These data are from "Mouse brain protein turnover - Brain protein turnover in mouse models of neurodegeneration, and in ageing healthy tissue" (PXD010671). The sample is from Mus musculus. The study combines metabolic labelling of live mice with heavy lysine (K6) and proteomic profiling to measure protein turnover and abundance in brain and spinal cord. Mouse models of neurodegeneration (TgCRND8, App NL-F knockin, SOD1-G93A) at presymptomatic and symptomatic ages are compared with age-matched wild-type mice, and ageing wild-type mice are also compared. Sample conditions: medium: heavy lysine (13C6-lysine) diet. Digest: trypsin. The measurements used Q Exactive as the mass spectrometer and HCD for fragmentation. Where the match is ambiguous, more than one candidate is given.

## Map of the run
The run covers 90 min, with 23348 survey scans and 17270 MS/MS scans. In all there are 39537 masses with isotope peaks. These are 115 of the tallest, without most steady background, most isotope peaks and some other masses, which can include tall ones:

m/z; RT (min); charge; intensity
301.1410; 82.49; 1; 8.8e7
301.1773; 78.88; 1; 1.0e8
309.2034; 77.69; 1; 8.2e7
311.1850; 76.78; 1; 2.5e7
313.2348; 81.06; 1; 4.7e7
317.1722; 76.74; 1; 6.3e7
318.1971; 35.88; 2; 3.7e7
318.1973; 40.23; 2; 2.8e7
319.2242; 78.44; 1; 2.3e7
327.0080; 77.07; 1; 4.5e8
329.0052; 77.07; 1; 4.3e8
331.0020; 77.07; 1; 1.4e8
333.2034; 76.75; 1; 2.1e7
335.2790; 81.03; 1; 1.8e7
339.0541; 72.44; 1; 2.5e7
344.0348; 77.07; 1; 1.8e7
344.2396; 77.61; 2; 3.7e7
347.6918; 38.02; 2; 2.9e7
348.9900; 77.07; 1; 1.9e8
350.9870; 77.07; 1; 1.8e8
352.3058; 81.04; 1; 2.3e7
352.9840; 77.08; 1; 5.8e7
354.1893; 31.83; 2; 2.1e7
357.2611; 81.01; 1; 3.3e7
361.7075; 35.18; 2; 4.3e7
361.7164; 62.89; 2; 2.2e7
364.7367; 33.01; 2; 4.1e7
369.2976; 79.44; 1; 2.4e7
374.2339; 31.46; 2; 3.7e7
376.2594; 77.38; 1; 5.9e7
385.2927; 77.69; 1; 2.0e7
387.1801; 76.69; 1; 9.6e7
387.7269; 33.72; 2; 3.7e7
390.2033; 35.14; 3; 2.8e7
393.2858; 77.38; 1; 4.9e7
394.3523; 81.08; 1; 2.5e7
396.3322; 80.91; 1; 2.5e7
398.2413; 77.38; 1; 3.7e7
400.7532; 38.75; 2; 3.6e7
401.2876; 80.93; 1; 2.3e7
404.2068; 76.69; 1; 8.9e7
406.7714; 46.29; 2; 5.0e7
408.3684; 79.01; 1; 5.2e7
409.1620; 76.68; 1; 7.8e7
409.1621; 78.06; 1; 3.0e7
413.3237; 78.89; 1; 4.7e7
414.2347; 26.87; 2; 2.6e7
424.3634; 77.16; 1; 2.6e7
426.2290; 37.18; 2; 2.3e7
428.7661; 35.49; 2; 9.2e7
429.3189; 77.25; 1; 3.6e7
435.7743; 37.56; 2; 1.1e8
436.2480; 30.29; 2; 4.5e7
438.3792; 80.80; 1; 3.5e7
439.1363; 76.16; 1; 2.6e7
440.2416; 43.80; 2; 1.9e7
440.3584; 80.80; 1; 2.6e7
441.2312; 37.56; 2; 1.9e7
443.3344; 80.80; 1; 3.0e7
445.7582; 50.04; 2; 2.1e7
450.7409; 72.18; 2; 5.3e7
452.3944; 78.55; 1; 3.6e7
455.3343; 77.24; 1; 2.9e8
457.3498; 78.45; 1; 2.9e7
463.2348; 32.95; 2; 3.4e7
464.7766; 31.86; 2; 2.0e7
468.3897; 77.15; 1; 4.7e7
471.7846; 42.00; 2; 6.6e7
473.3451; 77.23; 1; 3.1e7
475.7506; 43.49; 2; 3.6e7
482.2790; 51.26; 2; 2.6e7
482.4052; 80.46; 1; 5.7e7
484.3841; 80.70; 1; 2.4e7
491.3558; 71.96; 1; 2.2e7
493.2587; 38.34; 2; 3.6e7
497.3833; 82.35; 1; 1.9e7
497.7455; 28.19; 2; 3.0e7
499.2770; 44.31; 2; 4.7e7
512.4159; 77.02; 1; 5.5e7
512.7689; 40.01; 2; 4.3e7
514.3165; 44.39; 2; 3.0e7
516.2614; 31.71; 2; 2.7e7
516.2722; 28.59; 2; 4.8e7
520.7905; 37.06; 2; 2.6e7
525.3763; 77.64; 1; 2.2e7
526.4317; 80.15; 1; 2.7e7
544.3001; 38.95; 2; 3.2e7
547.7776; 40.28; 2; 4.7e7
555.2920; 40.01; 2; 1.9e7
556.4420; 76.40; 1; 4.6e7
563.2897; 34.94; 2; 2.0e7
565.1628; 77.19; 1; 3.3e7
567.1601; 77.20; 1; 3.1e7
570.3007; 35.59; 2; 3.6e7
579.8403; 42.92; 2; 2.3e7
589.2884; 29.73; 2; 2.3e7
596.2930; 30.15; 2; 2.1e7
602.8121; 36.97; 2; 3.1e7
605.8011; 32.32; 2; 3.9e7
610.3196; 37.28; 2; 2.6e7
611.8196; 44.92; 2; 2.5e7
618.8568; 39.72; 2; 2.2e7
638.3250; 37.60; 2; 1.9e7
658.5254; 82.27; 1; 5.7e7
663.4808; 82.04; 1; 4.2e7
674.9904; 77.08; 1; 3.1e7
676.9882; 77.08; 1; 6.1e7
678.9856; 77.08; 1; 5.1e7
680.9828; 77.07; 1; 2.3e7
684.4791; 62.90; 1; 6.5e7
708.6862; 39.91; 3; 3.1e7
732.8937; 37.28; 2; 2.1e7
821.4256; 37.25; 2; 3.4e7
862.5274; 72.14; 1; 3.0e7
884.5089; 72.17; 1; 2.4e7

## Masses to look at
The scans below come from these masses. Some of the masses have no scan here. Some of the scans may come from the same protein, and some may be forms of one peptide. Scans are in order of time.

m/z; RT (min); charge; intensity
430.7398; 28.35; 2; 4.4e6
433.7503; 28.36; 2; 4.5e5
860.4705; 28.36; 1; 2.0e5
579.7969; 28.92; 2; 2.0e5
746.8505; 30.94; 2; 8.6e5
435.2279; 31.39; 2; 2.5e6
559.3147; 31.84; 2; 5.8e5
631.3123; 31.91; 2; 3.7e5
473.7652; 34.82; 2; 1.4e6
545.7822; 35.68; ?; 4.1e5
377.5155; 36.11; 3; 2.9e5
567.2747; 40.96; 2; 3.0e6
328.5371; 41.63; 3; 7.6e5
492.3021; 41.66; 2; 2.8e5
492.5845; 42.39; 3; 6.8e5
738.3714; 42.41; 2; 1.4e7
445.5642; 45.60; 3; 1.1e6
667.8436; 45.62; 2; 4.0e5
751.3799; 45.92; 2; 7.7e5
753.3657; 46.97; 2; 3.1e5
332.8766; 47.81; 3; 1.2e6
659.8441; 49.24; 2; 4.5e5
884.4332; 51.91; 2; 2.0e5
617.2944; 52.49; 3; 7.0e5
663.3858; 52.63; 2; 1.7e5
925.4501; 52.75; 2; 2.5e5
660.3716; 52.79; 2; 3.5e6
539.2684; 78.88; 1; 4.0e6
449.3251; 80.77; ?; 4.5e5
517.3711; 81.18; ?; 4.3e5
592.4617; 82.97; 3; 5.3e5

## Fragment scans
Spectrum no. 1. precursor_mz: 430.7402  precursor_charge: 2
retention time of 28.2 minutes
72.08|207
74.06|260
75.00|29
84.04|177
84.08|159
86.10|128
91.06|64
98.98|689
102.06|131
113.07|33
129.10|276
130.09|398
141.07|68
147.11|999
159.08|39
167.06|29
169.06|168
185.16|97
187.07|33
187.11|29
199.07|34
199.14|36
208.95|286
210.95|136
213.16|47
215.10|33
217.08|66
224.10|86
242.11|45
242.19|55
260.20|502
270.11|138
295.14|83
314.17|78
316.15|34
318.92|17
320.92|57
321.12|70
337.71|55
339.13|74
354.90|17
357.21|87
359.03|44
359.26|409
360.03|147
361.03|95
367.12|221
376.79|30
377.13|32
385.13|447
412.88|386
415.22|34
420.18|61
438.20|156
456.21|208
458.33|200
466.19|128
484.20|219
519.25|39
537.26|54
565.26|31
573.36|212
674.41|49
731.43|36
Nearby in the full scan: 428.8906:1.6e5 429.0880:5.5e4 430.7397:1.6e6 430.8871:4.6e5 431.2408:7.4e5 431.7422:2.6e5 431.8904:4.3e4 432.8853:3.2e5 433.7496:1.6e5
Ion assignments:
147.11 y1 +K
260.20 y2 +I
359.26 y3 +V
458.33 y4 +V
573.36 y5 +D
674.41 y6 +T
337.71 y6(2+)
731.43 y7 +G
187.07 b2 +EG
129.10 y1-H2O
130.09 y1-NH3
242.19 y2-H2O
357.21 y7-H2O(2+)
169.06 b2-H2O
270.11 b3-H2O
385.13 b4-H2O
484.20 b5-H2O
102.06 a1
159.08 a2
185.16 internal VI-CO
187.11 internal DV-CO
199.07 internal TD-H2O
199.14 internal VV
213.16 internal VI
215.10 internal DV
217.08 internal TD
314.17 internal DVV
316.15 internal TDV
415.22 internal TDVV
72.08 imm. V
74.06 imm. T
84.04 imm. E-H2O
84.08 imm. K-NH3
86.10 imm. L/I
Peptide: EGTDVVIK (confidence 99%)
From: Isoleucine--tRNA ligase, mitochondrial (Iars2, Q8BIJ6)

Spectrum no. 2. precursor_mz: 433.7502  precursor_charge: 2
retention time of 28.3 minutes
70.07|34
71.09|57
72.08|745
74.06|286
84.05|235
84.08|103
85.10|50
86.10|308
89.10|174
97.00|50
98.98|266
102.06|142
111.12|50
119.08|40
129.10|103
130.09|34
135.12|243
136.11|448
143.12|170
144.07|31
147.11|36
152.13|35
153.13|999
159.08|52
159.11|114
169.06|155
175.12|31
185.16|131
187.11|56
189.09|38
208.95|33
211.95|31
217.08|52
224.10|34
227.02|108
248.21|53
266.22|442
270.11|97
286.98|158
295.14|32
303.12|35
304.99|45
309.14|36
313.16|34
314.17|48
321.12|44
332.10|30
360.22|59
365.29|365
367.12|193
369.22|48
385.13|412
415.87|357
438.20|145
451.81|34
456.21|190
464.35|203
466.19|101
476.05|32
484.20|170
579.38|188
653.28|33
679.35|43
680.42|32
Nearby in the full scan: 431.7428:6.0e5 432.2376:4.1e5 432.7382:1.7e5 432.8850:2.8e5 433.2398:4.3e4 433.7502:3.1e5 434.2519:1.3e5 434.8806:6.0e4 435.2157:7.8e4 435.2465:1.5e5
Against scan 1, this peptide measures about 6.02 Da heavier. Moved by the same mass: that scan's y1 to 153.13, y2 to 266.22, y3 to 365.29, y4 to 464.35, y5 to 579.38.
Ion assignments:
153.13 y1 +K[Label:13C(6)]
266.22 y2 +I
365.29 y3 +V
464.35 y4 +V
579.38 y5 +D
680.42 y6 +T
369.22 y7(2+) +G
135.12 y1-H2O
136.11 y1-NH3
248.21 y2-H2O
360.22 y7-H2O(2+)
169.06 b2-H2O
270.11 b3-H2O
385.13 b4-H2O
484.20 b5-H2O
102.06 a1
159.08 a2
189.09 internal TD-CO
217.08 internal TD
314.17 internal DVV
72.08 imm. V
74.06 imm. T
84.05 imm. E-H2O
86.10 imm. L/I
Peptide: EGTDVVIK[Label:13C(6)] (confidence 99%)
From: Isoleucine--tRNA ligase, mitochondrial (Iars2, Q8BIJ6)

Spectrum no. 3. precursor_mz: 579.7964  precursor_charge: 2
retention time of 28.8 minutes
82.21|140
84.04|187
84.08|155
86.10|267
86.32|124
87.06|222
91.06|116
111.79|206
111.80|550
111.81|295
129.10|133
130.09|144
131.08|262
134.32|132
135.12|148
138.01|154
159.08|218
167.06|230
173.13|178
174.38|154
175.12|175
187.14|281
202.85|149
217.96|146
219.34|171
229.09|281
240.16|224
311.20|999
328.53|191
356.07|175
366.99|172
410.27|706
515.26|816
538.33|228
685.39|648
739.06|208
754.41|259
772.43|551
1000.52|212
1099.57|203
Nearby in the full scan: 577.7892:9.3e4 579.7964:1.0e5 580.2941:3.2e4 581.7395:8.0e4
Ion assignments:
240.16 y2 +SK[Label:13C(6)]
311.20 y3 +A
410.27 y4 +V
538.33 y5 +Q
685.39 y6 +F
772.43 y7 +S
1000.52 y9 +NN
159.08 b2 +GT
135.12 y1-H2O
754.41 y7-H2O
131.08 a2
84.04 imm. Q-NH3
87.06 imm. N
Peptide: GTNNSFQVASK[Label:13C(6)] (confidence 99%)
From: cGMP-dependent 3',5'-cyclic phosphodiesterase (Pde2a, Q922S4)

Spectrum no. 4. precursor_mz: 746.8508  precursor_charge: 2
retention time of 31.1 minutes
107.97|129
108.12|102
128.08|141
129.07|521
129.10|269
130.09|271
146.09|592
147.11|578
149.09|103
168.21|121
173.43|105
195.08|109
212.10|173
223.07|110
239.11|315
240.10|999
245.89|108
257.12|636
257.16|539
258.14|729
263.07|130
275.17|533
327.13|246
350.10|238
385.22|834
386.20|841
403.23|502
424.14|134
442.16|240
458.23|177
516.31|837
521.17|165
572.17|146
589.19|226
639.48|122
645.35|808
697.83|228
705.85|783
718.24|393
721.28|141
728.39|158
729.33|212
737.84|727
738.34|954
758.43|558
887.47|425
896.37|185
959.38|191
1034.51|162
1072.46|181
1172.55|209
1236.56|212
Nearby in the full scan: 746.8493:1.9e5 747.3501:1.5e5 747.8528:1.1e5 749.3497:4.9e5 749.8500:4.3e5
Ion assignments:
147.11 y1 +K
275.17 y2 +Q
403.23 y3 +Q
516.31 y4 +I
645.35 y5 +E
758.43 y6 +L
887.47 y7 +E
1034.51 y8 +M[Oxidation]
1236.56 y10 +SD
257.12 b2 +QQ
129.10 y1-H2O
130.09 y1-NH3
257.16 y2-H2O
258.14 y2-NH3
385.22 y3-H2O
386.20 y3-NH3
239.11 b2-H2O
240.10 b2-NH3
327.13 b3-NH3
442.16 b4-NH3
589.19 b5-NH3
718.24 b6-NH3
959.38 b8-H2O
1072.46 b9-H2O
737.84 precursor-H2O(2+)
738.34 precursor-NH3(2+)
263.07 internal DM[Oxidation]
350.10 internal SDM[Oxidation]
Peptide: QQSDM[Oxidation]ELEIQQK (confidence 99%)
From: Isoleucine--tRNA ligase, mitochondrial (Iars2, Q8BIJ6)

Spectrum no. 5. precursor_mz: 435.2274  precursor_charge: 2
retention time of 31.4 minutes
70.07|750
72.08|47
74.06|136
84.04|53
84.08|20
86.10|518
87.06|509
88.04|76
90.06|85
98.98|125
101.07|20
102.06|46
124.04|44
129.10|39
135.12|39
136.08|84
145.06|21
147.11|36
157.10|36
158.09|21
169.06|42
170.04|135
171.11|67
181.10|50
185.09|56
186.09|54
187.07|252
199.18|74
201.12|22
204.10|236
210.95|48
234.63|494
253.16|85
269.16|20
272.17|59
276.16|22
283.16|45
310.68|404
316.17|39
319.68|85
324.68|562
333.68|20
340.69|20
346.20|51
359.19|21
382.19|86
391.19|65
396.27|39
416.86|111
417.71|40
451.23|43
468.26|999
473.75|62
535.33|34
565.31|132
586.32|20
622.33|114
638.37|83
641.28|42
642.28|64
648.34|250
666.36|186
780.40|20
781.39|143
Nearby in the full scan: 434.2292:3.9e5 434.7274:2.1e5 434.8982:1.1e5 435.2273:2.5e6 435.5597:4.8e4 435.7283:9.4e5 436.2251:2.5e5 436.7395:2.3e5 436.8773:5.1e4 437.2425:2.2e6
Ion assignments:
90.06 y1 +A
204.10 y2 +N
468.26 b4
234.63 b4(2+)
565.31 b5 +P
283.16 b5(2+)
666.36 b6 +T
333.68 b6(2+)
780.40 b7 +N
186.09 y2-H2O
187.07 y2-NH3
451.23 b4-NH3
648.34 b6-H2O
324.68 b6-H2O(2+)
382.19 b7-NH3(2+)
70.07 imm. P
74.06 imm. T
86.10 imm. L/I
87.06 imm. N
88.04 imm. D
Peptide: [Delta:H(2)C(2)]-LRGDPTNA (confidence 70%)
From: Hexokinase-1 (Hk1, P17710), if the peptide is right

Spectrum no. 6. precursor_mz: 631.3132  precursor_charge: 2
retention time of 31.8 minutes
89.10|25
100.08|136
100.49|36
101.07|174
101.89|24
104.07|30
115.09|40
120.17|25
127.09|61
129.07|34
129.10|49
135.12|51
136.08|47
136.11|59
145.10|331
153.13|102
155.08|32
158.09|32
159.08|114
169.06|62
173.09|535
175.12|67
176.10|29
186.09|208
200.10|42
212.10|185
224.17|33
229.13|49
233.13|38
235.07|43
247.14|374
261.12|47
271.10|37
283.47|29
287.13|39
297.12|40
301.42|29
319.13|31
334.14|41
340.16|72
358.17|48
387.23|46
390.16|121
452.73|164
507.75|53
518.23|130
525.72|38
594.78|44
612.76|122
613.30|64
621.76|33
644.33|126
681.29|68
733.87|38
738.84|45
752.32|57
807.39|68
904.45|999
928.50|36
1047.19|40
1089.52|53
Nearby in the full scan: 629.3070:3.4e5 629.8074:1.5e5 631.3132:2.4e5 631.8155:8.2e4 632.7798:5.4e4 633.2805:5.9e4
Ion assignments:
153.13 y1 +K[Label:13C(6)]
224.17 y2 +A
387.23 y3 +Y
644.33 y5 +EQ
807.39 y6 +Y
904.45 y7 +P
452.73 y7(2+)
1089.52 y9 +GQ
173.09 b2 +AT
358.17 b4 +GQ
135.12 y1-H2O
136.11 y1-NH3
507.75 y8-H2O(2+)
155.08 b2-H2O
212.10 b3-H2O
340.16 b4-H2O
145.10 a2
158.09 internal GQ-CO
159.08 internal TG
186.09 internal GQ
233.13 internal PY-CO
261.12 internal PY
287.13 internal TGQ
390.16 internal PYE
518.23 internal QPYE
681.29 internal PYEQY
752.32 internal PYEQYA
101.07 imm. Q
136.08 imm. Y
Peptide: ATGQPYEQYAK[Label:13C(6)] (confidence 99%)
From: Auxilin (Dnajc6, Q80TZ3) (or a close relative)

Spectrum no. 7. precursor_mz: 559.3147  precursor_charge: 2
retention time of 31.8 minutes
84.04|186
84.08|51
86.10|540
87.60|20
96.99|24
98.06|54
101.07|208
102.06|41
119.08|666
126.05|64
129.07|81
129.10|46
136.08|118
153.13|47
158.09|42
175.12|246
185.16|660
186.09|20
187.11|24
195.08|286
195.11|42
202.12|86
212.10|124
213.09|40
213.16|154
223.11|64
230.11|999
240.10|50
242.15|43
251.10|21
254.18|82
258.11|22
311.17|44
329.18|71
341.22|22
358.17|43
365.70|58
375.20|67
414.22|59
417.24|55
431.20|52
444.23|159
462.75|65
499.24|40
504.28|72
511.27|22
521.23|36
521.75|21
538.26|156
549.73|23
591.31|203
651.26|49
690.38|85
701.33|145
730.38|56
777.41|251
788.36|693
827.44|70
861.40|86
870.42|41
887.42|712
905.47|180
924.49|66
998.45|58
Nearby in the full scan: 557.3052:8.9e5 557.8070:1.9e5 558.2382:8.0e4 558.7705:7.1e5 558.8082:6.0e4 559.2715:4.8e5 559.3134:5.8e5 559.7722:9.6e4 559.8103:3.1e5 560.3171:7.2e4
Ion assignments:
153.13 y1 +K[Label:13C(6)]
254.18 y2 +T
417.24 y3 +Y
504.28 y4 +S
591.31 y5 +S
690.38 y6 +V
777.41 y7 +S
905.47 y8 +Q
213.16 b2 +VI
341.22 b3 +Q
444.23 y8-H2O(2+)
185.16 a2
311.17 internal IQS-H2O
329.18 internal IQS
84.04 imm. Q-NH3
86.10 imm. L/I
101.07 imm. Q
136.08 imm. Y
Peptide: VIQSVSSYTK[Label:13C(6)] (confidence 99%)
From: Auxilin (Dnajc6, Q80TZ3)

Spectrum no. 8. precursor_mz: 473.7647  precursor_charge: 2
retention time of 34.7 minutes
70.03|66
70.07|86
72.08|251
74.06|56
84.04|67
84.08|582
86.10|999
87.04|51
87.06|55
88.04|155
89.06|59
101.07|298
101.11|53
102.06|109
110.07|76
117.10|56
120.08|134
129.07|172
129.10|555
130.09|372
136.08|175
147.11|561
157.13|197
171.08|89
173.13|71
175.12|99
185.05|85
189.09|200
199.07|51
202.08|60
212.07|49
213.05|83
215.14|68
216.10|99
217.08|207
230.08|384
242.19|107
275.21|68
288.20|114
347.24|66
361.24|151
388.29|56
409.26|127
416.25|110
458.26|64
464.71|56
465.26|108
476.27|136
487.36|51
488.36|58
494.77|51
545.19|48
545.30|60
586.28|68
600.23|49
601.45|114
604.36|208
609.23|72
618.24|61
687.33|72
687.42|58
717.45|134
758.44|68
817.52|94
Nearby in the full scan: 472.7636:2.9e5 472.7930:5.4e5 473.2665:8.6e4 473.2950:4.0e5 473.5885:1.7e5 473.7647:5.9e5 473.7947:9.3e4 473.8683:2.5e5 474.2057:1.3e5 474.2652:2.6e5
Ion assignments:
147.11 y1 +K
361.24 y3 +TL
476.27 y4 +D
604.36 y5 +K
717.45 y6 +L
416.25 y7(2+) +N
230.08 b2 +DN
586.28 b5 +LKD
687.33 b6 +T
129.10 y1-H2O
130.09 y1-NH3
242.19 y2-H2O
458.26 y4-H2O
212.07 b2-H2O
213.05 b2-NH3
88.04 a1
202.08 a2
189.09 internal DT-CO
199.07 internal DT-H2O
215.14 internal TL
217.08 internal DT
74.06 imm. T
84.08 imm. K-NH3
86.10 imm. L/I
87.06 imm. N
101.11 imm. K
Peptide: DNLKDTLK (confidence 99%)
From: Auxilin (Dnajc6, Q80TZ3)

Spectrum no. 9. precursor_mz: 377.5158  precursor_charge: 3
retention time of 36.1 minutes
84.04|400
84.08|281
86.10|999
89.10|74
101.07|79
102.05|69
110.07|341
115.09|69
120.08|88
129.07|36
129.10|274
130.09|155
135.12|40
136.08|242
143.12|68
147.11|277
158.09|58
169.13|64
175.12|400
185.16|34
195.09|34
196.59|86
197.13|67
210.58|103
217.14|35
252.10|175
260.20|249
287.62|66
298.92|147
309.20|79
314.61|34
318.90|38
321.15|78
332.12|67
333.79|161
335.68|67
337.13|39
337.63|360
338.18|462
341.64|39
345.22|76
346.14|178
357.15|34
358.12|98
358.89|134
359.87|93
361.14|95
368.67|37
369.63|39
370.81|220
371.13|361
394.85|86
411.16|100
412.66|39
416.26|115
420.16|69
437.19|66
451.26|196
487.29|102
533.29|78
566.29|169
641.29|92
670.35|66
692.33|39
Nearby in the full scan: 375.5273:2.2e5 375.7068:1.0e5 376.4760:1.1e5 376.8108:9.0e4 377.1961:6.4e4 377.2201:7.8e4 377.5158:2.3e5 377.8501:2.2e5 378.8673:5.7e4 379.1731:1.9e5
Ion assignments:
175.12 y1 +R
338.18 y2 +Y
451.26 y3 +L
566.29 y4 +D
252.10 b3 +GGH
437.19 b5 +GQ
158.09 y1-NH3
321.15 y2-NH3
420.16 b5-NH3
210.58 b5-NH3(2+)
332.12 b7-NH3(2+)
84.04 imm. Q-NH3
86.10 imm. L/I
101.07 imm. Q
110.07 imm. H
136.08 imm. Y
Peptide: GGHGQQDLYR (confidence 99%)
From: TBC1 domain family member 10B (Tbc1d10b, Q8BHL3)

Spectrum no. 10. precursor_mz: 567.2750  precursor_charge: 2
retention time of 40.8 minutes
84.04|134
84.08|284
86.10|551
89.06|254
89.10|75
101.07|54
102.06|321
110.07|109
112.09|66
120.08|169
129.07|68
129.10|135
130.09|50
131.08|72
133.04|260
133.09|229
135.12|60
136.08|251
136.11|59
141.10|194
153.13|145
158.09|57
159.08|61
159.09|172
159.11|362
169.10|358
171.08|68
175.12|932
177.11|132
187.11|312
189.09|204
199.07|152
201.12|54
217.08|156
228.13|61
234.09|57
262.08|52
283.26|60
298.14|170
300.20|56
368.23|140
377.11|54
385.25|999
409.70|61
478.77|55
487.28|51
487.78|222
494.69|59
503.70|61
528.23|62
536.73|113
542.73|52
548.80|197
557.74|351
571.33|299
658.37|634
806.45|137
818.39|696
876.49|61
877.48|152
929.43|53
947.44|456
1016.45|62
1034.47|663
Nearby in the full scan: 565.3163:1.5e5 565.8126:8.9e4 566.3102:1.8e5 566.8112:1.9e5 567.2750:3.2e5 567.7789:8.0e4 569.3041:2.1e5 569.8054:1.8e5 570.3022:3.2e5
Ion assignments:
175.12 y1 +R
385.25 y3 +PI
571.33 y4 +W
658.37 y5 +S
818.39 y6 +C[Carbamidomethyl]
409.70 y6(2+)
947.44 y7 +E
1034.47 y8 +S
187.11 b2 +VS
158.09 y1-NH3
368.23 y3-NH3
929.43 y7-H2O
169.10 b2-H2O
298.14 b3-H2O
159.11 a2
189.09 internal SE-CO
199.07 internal SE-H2O
217.08 internal SE
377.11 internal SEC[Carbamidomethyl]
84.04 imm. E-H2O
86.10 imm. L/I
102.06 imm. E
112.09 imm. R-NH3
133.04 imm. C(cam)
159.09 imm. W
Peptide: VSEC[Carbamidomethyl]SWPIR (confidence 99%)
From: Auxilin (Dnajc6, Q80TZ3)

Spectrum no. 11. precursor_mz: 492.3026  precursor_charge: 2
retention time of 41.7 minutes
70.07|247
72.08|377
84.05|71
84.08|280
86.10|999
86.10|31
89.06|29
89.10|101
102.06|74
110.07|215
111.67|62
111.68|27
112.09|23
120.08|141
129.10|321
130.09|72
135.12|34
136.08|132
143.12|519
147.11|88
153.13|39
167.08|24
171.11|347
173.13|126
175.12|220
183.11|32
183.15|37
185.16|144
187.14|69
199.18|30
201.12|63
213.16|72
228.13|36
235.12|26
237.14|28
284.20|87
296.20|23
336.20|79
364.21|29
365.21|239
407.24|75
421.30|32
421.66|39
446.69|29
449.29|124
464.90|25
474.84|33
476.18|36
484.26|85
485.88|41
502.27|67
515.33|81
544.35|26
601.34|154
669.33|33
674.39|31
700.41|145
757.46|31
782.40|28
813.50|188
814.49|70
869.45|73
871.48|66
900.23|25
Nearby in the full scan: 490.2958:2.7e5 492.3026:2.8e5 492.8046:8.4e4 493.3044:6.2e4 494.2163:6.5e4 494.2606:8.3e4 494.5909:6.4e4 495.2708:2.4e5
Ion assignments:
153.13 y1 +K[Label:13C(6)]
365.21 y3 +PD
502.27 y4 +H
601.34 y5 +V
700.41 y6 +V
813.50 y7 +L
171.11 b2 +AV
284.20 b3 +L
135.12 y1-H2O
484.26 y4-H2O
143.12 a2
185.16 internal VL-CO
213.16 internal VL
235.12 internal HP
237.14 internal VH
336.20 internal VVH
449.29 internal LVVH
70.07 imm. P
72.08 imm. V
86.10 imm. L/I
110.07 imm. H
Peptide: AVLVVHPDK[Label:13C(6)] (confidence 99%)
From: Auxilin (Dnajc6, Q80TZ3) (or a close relative)

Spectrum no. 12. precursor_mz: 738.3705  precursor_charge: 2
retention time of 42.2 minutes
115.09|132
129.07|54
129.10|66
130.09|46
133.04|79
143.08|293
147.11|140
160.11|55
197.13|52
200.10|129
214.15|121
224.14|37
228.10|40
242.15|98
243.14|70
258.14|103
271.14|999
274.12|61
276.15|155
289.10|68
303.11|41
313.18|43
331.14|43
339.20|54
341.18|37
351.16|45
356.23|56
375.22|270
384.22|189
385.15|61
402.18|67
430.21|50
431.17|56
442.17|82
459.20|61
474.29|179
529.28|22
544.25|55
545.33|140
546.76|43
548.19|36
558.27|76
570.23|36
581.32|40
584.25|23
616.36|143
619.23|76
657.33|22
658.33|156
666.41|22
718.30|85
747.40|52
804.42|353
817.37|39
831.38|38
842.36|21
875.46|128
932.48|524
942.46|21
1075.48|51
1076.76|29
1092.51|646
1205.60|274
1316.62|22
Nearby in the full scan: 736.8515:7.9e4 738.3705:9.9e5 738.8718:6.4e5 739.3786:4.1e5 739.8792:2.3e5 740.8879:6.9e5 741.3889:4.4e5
Ion assignments:
147.11 y1 +K
276.15 y2 +E
375.22 y3 +V
474.29 y4 +V
545.33 y5 +A
616.36 y6 +A
747.40 y7 +M
804.42 y8 +G
875.46 y9 +A
932.48 y10 +G
1092.51 y11 +C[Carbamidomethyl]
546.76 y11(2+)
1205.60 y12 +L
143.08 b2 +AA
271.14 b3 +Q
384.22 b4 +L
544.25 b5 +C[Carbamidomethyl]
129.10 y1-H2O
130.09 y1-NH3
258.14 y2-H2O
1075.48 y11-NH3
1316.62 y13-NH3
658.33 y13-H2O(2+)
584.25 b6-NH3
842.36 b9-H2O
115.09 a2
243.14 a3
356.23 a4
129.07 internal GA
200.10 internal AQ
214.15 internal QL-CO
242.15 internal QL
274.12 internal LC[Carbamidomethyl]
289.10 internal C[Carbamidomethyl]GA
313.18 internal AQL
331.14 internal LC[Carbamidomethyl]G
402.18 internal QLC[Carbamidomethyl]
459.20 internal QLC[Carbamidomethyl]G
133.04 imm. C(cam)
Peptide: AAQLC[Carbamidomethyl]GAGMAAVVEK (confidence 99%)
From: Hexokinase-1 (Hk1, P17710)

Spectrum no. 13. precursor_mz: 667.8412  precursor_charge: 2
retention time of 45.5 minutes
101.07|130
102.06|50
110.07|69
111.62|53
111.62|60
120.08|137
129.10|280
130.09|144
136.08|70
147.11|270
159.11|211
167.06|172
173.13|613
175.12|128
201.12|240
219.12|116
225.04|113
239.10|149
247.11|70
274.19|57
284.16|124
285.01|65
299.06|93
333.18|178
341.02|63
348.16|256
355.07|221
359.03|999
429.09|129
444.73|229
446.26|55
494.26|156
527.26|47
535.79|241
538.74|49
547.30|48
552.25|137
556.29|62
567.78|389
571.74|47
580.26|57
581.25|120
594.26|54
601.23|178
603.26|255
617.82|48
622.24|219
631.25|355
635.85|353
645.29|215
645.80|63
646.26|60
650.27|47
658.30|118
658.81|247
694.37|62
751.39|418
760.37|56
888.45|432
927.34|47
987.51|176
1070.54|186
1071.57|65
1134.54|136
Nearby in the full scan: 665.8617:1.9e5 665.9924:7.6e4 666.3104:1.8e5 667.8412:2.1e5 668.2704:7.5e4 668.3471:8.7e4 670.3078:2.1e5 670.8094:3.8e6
Ion assignments:
147.11 y1 +K
333.18 y3 +GE
446.26 y4 +L
547.30 y5 +T
694.37 y6 +F
751.39 y7 +G
888.45 y8 +H
444.73 y8(2+)
987.51 y9 +V
494.26 y9(2+)
1134.54 y10 +M[Oxidation]
567.78 y10(2+)
201.12 b2 +TV
348.16 b3 +M[Oxidation]
129.10 y1-H2O
130.09 y1-NH3
535.79 y10-CH4SO(2+)
284.16 b3-CH4SO
173.13 a2
102.06 imm. E
110.07 imm. H
120.08 imm. F
Peptide: TVM[Oxidation]VHGFTLGEK (confidence 99%)
From: Isoleucine--tRNA ligase, mitochondrial (Iars2, Q8BIJ6)

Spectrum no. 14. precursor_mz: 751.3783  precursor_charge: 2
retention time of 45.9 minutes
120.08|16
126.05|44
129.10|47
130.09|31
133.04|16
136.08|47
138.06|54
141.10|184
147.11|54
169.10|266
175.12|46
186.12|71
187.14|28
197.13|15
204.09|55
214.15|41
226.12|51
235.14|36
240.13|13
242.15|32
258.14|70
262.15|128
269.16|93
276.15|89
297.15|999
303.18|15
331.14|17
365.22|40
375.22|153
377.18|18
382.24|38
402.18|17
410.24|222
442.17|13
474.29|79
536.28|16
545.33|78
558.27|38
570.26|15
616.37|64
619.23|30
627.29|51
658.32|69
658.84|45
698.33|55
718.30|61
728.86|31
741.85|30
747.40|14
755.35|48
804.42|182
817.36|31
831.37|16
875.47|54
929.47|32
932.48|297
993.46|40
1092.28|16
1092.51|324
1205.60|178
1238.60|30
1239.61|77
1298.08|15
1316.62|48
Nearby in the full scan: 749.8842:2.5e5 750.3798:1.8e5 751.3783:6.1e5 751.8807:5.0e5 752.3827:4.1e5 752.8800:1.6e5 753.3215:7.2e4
Relative to scan 12, this peptide measures about 26.02 Da heavier. The peaks in common include that scan's y5, y6, y7, y8, y9, y10, y11 and y12. Shifted by that mass: scan 12's b2 to 169.10, b3 to 297.15, b4 to 410.24, b5 to 570.26.
Ion assignments:
147.11 y1 +K
276.15 y2 +E
375.22 y3 +V
474.29 y4 +V
545.33 y5 +A
616.37 y6 +A
747.40 y7 +M
804.42 y8 +G
875.47 y9 +A
932.48 y10 +G
1092.51 y11 +C[Carbamidomethyl]
1205.60 y12 +L
169.10 b2 +[Delta:H(2)C(2)]-AA
297.15 b3 +Q
410.24 b4 +L
570.26 b5 +C[Carbamidomethyl]
627.29 b6 +G
698.33 b7 +A
755.35 b8 +G
129.10 y1-H2O
130.09 y1-NH3
258.14 y2-H2O
1316.62 y13-NH3
658.32 y13-H2O(2+)
141.10 a2
269.16 a3
382.24 a4
214.15 internal QL-CO
242.15 internal QL
331.14 internal LC[Carbamidomethyl]G
402.18 internal QLC[Carbamidomethyl]
133.04 imm. C(cam)
Peptide: [Delta:H(2)C(2)]-AAQLC[Carbamidomethyl]GAGMAAVVEK (confidence 90%)
From: Hexokinase-1 (Hk1, P17710)

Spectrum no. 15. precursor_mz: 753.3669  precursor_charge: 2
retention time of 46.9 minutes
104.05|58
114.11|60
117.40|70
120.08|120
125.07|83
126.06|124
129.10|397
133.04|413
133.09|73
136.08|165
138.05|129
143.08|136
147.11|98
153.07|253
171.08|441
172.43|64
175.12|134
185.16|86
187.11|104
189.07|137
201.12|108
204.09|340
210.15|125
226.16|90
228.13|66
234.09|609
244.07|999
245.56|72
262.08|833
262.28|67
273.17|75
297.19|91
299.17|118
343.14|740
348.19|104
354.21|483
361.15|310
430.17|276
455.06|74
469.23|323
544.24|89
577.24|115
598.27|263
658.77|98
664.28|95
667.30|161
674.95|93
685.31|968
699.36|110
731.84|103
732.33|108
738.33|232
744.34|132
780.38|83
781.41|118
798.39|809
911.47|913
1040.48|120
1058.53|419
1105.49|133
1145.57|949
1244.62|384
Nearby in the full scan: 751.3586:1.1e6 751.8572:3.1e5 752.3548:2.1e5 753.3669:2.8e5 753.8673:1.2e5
Ion assignments:
210.15 y2 +GK[Label:13C(6)]
297.19 y3 +S
354.21 y4 +G
469.23 y5 +D
598.27 y6 +E
685.31 y7 +S
798.39 y8 +L
911.47 y9 +L
1058.53 y10 +F
1145.57 y11 +S
1244.62 y12 +V
262.08 b2 +C[Carbamidomethyl]T
361.15 b3 +V
667.30 y7-H2O
780.38 y8-H2O
244.07 b2-H2O
343.14 b3-H2O
430.17 b4-H2O
577.24 b5-H2O
133.04 a1
234.09 a2
187.11 internal VS
201.12 internal TV
348.19 internal SFL
120.08 imm. F
Peptide: C[Carbamidomethyl]TVSFLLSEDGSGK[Label:13C(6)] (confidence 99%)
From: Hexokinase-1 (Hk1, P17710)

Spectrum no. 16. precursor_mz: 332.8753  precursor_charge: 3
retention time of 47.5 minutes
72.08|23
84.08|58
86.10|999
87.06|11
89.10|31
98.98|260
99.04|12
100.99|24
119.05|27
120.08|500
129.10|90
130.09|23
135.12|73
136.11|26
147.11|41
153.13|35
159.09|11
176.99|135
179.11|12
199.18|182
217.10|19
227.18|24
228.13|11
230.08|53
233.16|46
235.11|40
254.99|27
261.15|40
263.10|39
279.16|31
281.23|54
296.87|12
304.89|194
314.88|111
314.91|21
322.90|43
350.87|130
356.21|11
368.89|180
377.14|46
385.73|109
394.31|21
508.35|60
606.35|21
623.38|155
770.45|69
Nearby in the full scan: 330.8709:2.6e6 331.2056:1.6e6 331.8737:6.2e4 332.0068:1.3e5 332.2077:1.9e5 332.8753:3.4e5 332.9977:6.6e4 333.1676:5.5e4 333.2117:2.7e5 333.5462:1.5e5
Ion assignments:
147.11 y1 +K
770.45 y7
385.73 y7(2+)
227.18 b2 +IL
623.38 b6
129.10 y1-H2O
130.09 y1-NH3
199.18 a2
72.08 imm. V
84.08 imm. K-NH3
86.10 imm. L/I
Peptide: ILEAVPQVK (confidence 30%)
From: GMP reductase 1 (Gmpr, Q9DCZ1), if the peptide is right

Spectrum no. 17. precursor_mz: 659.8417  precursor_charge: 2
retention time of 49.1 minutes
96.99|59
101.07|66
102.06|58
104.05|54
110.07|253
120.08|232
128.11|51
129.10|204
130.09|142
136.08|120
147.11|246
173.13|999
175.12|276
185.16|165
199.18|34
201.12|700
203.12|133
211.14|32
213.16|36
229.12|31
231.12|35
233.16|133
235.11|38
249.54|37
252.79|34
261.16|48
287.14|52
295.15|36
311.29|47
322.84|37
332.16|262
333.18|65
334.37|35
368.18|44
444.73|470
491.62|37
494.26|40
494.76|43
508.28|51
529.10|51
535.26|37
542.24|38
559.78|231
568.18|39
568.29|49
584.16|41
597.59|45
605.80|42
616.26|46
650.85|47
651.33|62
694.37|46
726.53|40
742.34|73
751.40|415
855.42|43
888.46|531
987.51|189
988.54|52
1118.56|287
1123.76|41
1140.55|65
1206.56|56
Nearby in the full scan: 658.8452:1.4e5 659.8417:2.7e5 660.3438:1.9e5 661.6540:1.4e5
Compared with scan 13, this peptide measures about 16.00 Da lighter. The peaks in common include that scan's y1, y3, y6, y7, y8, y8(2+), y9 and y9(2+). Shifted by that mass, divided by the ion's charge: that scan's b3 to 332.16, y10 to 1118.56, y10(2+) to 559.78.
Ion assignments:
147.11 y1 +K
333.18 y3 +GE
694.37 y6 +FTL
751.40 y7 +G
888.46 y8 +H
444.73 y8(2+)
987.51 y9 +V
494.26 y9(2+)
1118.56 y10 +M
559.78 y10(2+)
201.12 b2 +TV
332.16 b3 +M
568.29 b5 +VH
129.10 y1-H2O
130.09 y1-NH3
173.13 a2
651.33 precursor-NH3(2+)
203.12 internal VM-CO
231.12 internal VM
368.18 internal MVH
102.06 imm. E
104.05 imm. M
110.07 imm. H
120.08 imm. F
494.76 y9(2+) M+1
Peptide: TVMVHGFTLGEK (confidence 99%)
From: Isoleucine--tRNA ligase, mitochondrial (Iars2, Q8BIJ6)

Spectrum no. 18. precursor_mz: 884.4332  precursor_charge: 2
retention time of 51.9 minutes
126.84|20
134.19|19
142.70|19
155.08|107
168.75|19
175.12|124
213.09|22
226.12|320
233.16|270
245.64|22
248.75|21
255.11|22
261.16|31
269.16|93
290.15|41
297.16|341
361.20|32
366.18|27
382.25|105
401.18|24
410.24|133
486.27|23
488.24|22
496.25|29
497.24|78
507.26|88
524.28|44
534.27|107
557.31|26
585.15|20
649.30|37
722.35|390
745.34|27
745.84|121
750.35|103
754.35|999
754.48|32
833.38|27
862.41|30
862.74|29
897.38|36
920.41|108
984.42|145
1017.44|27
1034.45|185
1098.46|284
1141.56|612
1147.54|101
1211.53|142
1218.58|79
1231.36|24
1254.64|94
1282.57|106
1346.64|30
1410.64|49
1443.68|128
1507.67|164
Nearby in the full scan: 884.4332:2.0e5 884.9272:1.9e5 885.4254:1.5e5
Ion assignments:
175.12 y1 +R
290.15 y2 +D
534.27 y4 +ML
649.30 y5 +D
750.35 y6 +T
897.38 y7 +M[Oxidation]
984.42 y8 +S
1098.46 y9 +N
1211.53 y10 +L
1282.57 y11 +A
1410.64 y13 +GA
1507.67 y14 +P
754.35 y14(2+)
261.16 b2 +FI
486.27 b5 +PGA
557.31 b6 +A
833.38 y7-CH4SO
920.41 y8-CH4SO
1147.54 y10-CH4SO
1218.58 y11-CH4SO
1346.64 y13-CH4SO
722.35 y14-CH4SO(2+)
745.34 y14-H2O(2+)
745.84 y14-NH3(2+)
233.16 a2
155.08 internal PG
226.12 internal PGA
297.16 internal PGAA
410.24 internal PGAAL
Peptide: FIPGAALNSM[Oxidation]TDMLDR (confidence 90%)
From: Isoleucine--tRNA ligase, mitochondrial (Iars2, Q8BIJ6)

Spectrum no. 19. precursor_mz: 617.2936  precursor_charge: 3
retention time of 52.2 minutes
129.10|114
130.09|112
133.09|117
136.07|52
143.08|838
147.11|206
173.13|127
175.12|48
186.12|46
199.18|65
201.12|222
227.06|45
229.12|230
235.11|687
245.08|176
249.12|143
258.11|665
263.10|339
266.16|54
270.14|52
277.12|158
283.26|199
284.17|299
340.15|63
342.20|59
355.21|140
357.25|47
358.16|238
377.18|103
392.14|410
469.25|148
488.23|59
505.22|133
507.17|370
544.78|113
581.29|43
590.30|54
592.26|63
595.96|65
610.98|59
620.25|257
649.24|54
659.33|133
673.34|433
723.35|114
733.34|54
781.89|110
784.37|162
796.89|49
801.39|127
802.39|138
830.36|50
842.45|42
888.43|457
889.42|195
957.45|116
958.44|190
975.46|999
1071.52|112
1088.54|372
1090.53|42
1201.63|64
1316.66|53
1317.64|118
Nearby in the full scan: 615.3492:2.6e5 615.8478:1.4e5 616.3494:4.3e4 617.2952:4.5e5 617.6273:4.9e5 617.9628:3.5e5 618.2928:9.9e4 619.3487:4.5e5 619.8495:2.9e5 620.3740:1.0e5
Ion assignments:
147.11 y1 +K
284.17 y2 +H
355.21 y3 +A
469.25 y4 +N
673.34 y6 +GF
801.39 y7 +Q
888.43 y8 +S
975.46 y9 +S
488.23 y9(2+)
1088.54 y10 +L
544.78 y10(2+)
1201.63 y11 +L
1316.66 y12 +D
723.35 y13(2+) +E
143.08 b2 +AA
258.11 b3 +D
649.24 b6 +FED
129.10 y1-H2O
130.09 y1-NH3
266.16 y2-H2O
784.37 y7-NH3
957.45 y9-H2O
958.44 y9-NH3
1071.52 y10-NH3
173.13 internal LS-CO
201.12 internal LS
227.06 internal ED-H2O
229.12 internal DL
235.11 internal DF-CO
245.08 internal ED
249.12 internal FE-CO
263.10 internal DF
277.12 internal FE
340.15 internal EDL-H2O
342.20 internal DLL
358.16 internal EDL
392.14 internal DFE
505.22 internal FEDL
507.17 internal DFED
Peptide: AADFEDLLSSQGFNAHK (confidence 99%)
From: Auxilin (Dnajc6, Q80TZ3)

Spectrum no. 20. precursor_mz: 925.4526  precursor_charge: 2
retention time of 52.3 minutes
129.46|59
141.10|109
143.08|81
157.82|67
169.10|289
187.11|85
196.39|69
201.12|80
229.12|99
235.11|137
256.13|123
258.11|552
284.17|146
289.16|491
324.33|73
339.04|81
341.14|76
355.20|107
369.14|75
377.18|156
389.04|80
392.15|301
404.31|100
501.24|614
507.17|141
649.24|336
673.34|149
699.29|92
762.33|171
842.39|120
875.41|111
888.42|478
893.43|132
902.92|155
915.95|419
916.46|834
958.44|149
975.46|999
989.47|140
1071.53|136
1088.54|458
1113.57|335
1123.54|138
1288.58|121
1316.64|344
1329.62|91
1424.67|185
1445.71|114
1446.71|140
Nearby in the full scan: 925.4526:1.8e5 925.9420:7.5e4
Same neutral mass as scan 19, at another charge and at about the same time. Recurring here: scan 19's b3, b6, y2, y6, y8, y9, y10 and y12.
Ion assignments:
284.17 y2 +HK
673.34 y6
888.42 y8 +SQ
975.46 y9 +S
1088.54 y10 +L
1316.64 y12 +DL
1445.71 y13 +E
143.08 b2 +AA
258.11 b3 +D
649.24 b6 +FED
762.33 b7 +L
875.41 b8 +L
958.44 y9-NH3
1071.53 y10-NH3
201.12 internal LS
229.12 internal DL
392.15 internal DFE
507.17 internal DFED
1446.71 y13 M+1
Peptide: AADFEDLLSSQGFNAHK (confidence 90%)
From: Auxilin (Dnajc6, Q80TZ3)

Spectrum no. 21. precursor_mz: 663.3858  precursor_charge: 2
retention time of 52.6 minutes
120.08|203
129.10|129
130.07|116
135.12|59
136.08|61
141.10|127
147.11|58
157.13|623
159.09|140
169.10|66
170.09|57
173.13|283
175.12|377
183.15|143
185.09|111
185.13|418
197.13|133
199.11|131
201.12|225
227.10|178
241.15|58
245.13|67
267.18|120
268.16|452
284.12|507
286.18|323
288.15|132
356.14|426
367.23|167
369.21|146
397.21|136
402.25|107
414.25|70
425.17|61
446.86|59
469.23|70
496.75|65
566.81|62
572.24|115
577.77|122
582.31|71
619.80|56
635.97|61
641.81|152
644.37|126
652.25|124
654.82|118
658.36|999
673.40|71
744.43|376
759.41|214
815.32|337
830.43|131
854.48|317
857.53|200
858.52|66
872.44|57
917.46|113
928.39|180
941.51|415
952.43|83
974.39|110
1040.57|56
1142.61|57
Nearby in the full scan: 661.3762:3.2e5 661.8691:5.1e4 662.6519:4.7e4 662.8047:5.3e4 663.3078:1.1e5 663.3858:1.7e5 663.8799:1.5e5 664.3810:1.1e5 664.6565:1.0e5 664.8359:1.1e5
Ion assignments:
267.18 y2 +NK[Label:13C(6)]
414.25 y3 +F
658.36 y5 +PF
854.48 y7 +PV
941.51 y8 +S
1040.57 y9 +V
185.13 b2 +AI
286.18 b3 +T
135.12 y1-H2O
268.16 b3-H2O
367.23 b4-H2O
157.13 a2
288.15 internal TVS
120.08 imm. F
Peptide: AITVSPVPFFNK[Label:13C(6)] (confidence 99%)
From: Auxilin (Dnajc6, Q80TZ3)

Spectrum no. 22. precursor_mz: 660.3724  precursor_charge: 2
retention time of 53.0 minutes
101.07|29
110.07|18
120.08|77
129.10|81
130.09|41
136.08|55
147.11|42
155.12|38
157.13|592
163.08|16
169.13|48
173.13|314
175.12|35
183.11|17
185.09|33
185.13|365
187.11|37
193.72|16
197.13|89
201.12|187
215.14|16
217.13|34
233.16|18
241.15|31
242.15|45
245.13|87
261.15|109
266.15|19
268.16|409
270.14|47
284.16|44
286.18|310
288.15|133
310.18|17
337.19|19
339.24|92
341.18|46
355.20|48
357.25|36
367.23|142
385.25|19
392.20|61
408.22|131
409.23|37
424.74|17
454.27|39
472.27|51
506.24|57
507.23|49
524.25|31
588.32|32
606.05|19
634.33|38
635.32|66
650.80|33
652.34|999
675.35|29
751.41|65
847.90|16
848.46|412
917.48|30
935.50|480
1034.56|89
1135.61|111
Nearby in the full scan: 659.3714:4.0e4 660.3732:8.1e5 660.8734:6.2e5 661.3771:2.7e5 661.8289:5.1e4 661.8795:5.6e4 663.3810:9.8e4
Against scan 21, this peptide measures about 6.03 Da lighter. Shared peaks include scan 21's b2 and b3. Moved by the same mass: scan 21's y2 to 261.15, y3 to 408.22, y5 to 652.34, y7 to 848.46, y8 to 935.50.
Ion assignments:
147.11 y1 +K
261.15 y2 +N
408.22 y3 +F
652.34 y5 +PF
751.41 y6 +V
848.46 y7 +P
424.74 y7(2+)
935.50 y8 +S
1034.56 y9 +V
1135.61 y10 +T
185.13 b2 +AI
286.18 b3 +T
385.25 b4 +V
472.27 b5 +S
129.10 y1-H2O
130.09 y1-NH3
635.32 y5-NH3
917.48 y8-H2O
268.16 b3-H2O
367.23 b4-H2O
454.27 b5-H2O
157.13 a2
357.25 a4
169.13 internal PV-CO
173.13 internal TV-CO
183.11 internal TV-H2O
185.09 internal SP
187.11 internal VS
197.13 internal PV
201.12 internal TV
215.14 internal IT
217.13 internal PF-CO
245.13 internal PF
266.15 internal VSP-H2O
270.14 internal TVS-H2O
284.16 internal VSP
288.15 internal TVS
392.20 internal PFF
506.24 internal PFFN
588.32 internal PVPFF
120.08 imm. F
Peptide: AITVSPVPFFNK (confidence 99%)
From: Auxilin (Dnajc6, Q80TZ3)

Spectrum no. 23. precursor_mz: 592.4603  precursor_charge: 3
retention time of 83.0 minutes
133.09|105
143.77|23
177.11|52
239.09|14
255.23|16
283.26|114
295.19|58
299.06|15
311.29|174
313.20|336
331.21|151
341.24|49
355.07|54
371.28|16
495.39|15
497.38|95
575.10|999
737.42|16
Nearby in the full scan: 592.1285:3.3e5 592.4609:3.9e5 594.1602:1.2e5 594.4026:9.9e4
Ion assignments: no ion series assigned
Peptide: not identified

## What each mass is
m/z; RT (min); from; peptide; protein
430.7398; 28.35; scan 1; EGTDVVIK; Iars2
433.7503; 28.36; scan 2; EGTDVVIK[Label:13C(6)]; Iars2
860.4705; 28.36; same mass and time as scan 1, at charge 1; EGTDVVIK; Iars2
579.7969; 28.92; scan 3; GTNNSFQVASK[Label:13C(6)]; Pde2a
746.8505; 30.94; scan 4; QQSDM[Oxidation]ELEIQQK; Iars2
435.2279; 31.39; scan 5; [Delta:H(2)C(2)]-LRGDPTNA (uncertain); Hk1, if the peptide is right
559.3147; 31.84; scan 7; VIQSVSSYTK[Label:13C(6)]; Dnajc6
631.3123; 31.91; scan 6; ATGQPYEQYAK[Label:13C(6)]; Dnajc6 (or a close relative)
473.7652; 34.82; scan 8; DNLKDTLK; Dnajc6
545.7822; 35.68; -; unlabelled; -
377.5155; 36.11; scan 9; GGHGQQDLYR; Tbc1d10b
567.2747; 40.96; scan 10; VSEC[Carbamidomethyl]SWPIR; Dnajc6
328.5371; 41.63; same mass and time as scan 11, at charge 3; AVLVVHPDK[Label:13C(6)]; Dnajc6 (or a close relative)
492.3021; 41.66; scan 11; AVLVVHPDK[Label:13C(6)]; Dnajc6 (or a close relative)
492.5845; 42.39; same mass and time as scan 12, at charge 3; AAQLC[Carbamidomethyl]GAGMAAVVEK; Hk1
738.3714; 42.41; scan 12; AAQLC[Carbamidomethyl]GAGMAAVVEK; Hk1
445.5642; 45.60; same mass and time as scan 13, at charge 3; TVM[Oxidation]VHGFTLGEK; Iars2
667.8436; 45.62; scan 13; TVM[Oxidation]VHGFTLGEK; Iars2
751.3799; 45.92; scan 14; [Delta:H(2)C(2)]-AAQLC[Carbamidomethyl]GAGMAAVVEK; Hk1
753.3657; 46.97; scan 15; C[Carbamidomethyl]TVSFLLSEDGSGK[Label:13C(6)]; Hk1
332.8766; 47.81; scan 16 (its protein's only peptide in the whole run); ILEAVPQVK (only a guess); Gmpr, if the peptide is right (rests on one peptide)
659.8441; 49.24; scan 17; TVMVHGFTLGEK; Iars2
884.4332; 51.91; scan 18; FIPGAALNSM[Oxidation]TDMLDR; Iars2
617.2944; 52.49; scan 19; AADFEDLLSSQGFNAHK; Dnajc6
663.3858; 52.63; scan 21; AITVSPVPFFNK[Label:13C(6)]; Dnajc6
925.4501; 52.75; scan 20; AADFEDLLSSQGFNAHK; Dnajc6
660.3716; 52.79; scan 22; AITVSPVPFFNK; Dnajc6
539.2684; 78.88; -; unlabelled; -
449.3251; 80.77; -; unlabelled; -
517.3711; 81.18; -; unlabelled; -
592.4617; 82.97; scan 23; unlabelled; -

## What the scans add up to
- Scans 1, 2, 4, 13, 17 and 18: 4 peptides of Isoleucine--tRNA ligase, mitochondrial (Iars2, Q8BIJ6). These scans cover residues 79-90, 438-445, 501-516 and 650-661 of its 1012 residues.
- Scans 6, 7, 8, 10, 11, 19, 20, 21 and 22: 7 peptides of Auxilin (Dnajc6, Q80TZ3). These scans cover residues 64-71, 77-86, 150-158, 260-271, 804-820 and 897-916 of its 938 residues. 2 of the peptides could also come from a close relative.
- Scans 12, 14 and 15: 2 peptides of Hexokinase-1 (Hk1, P17710). These scans cover residues 886-900 and 942-955 of its 974 residues. Scan 5 may belong here too.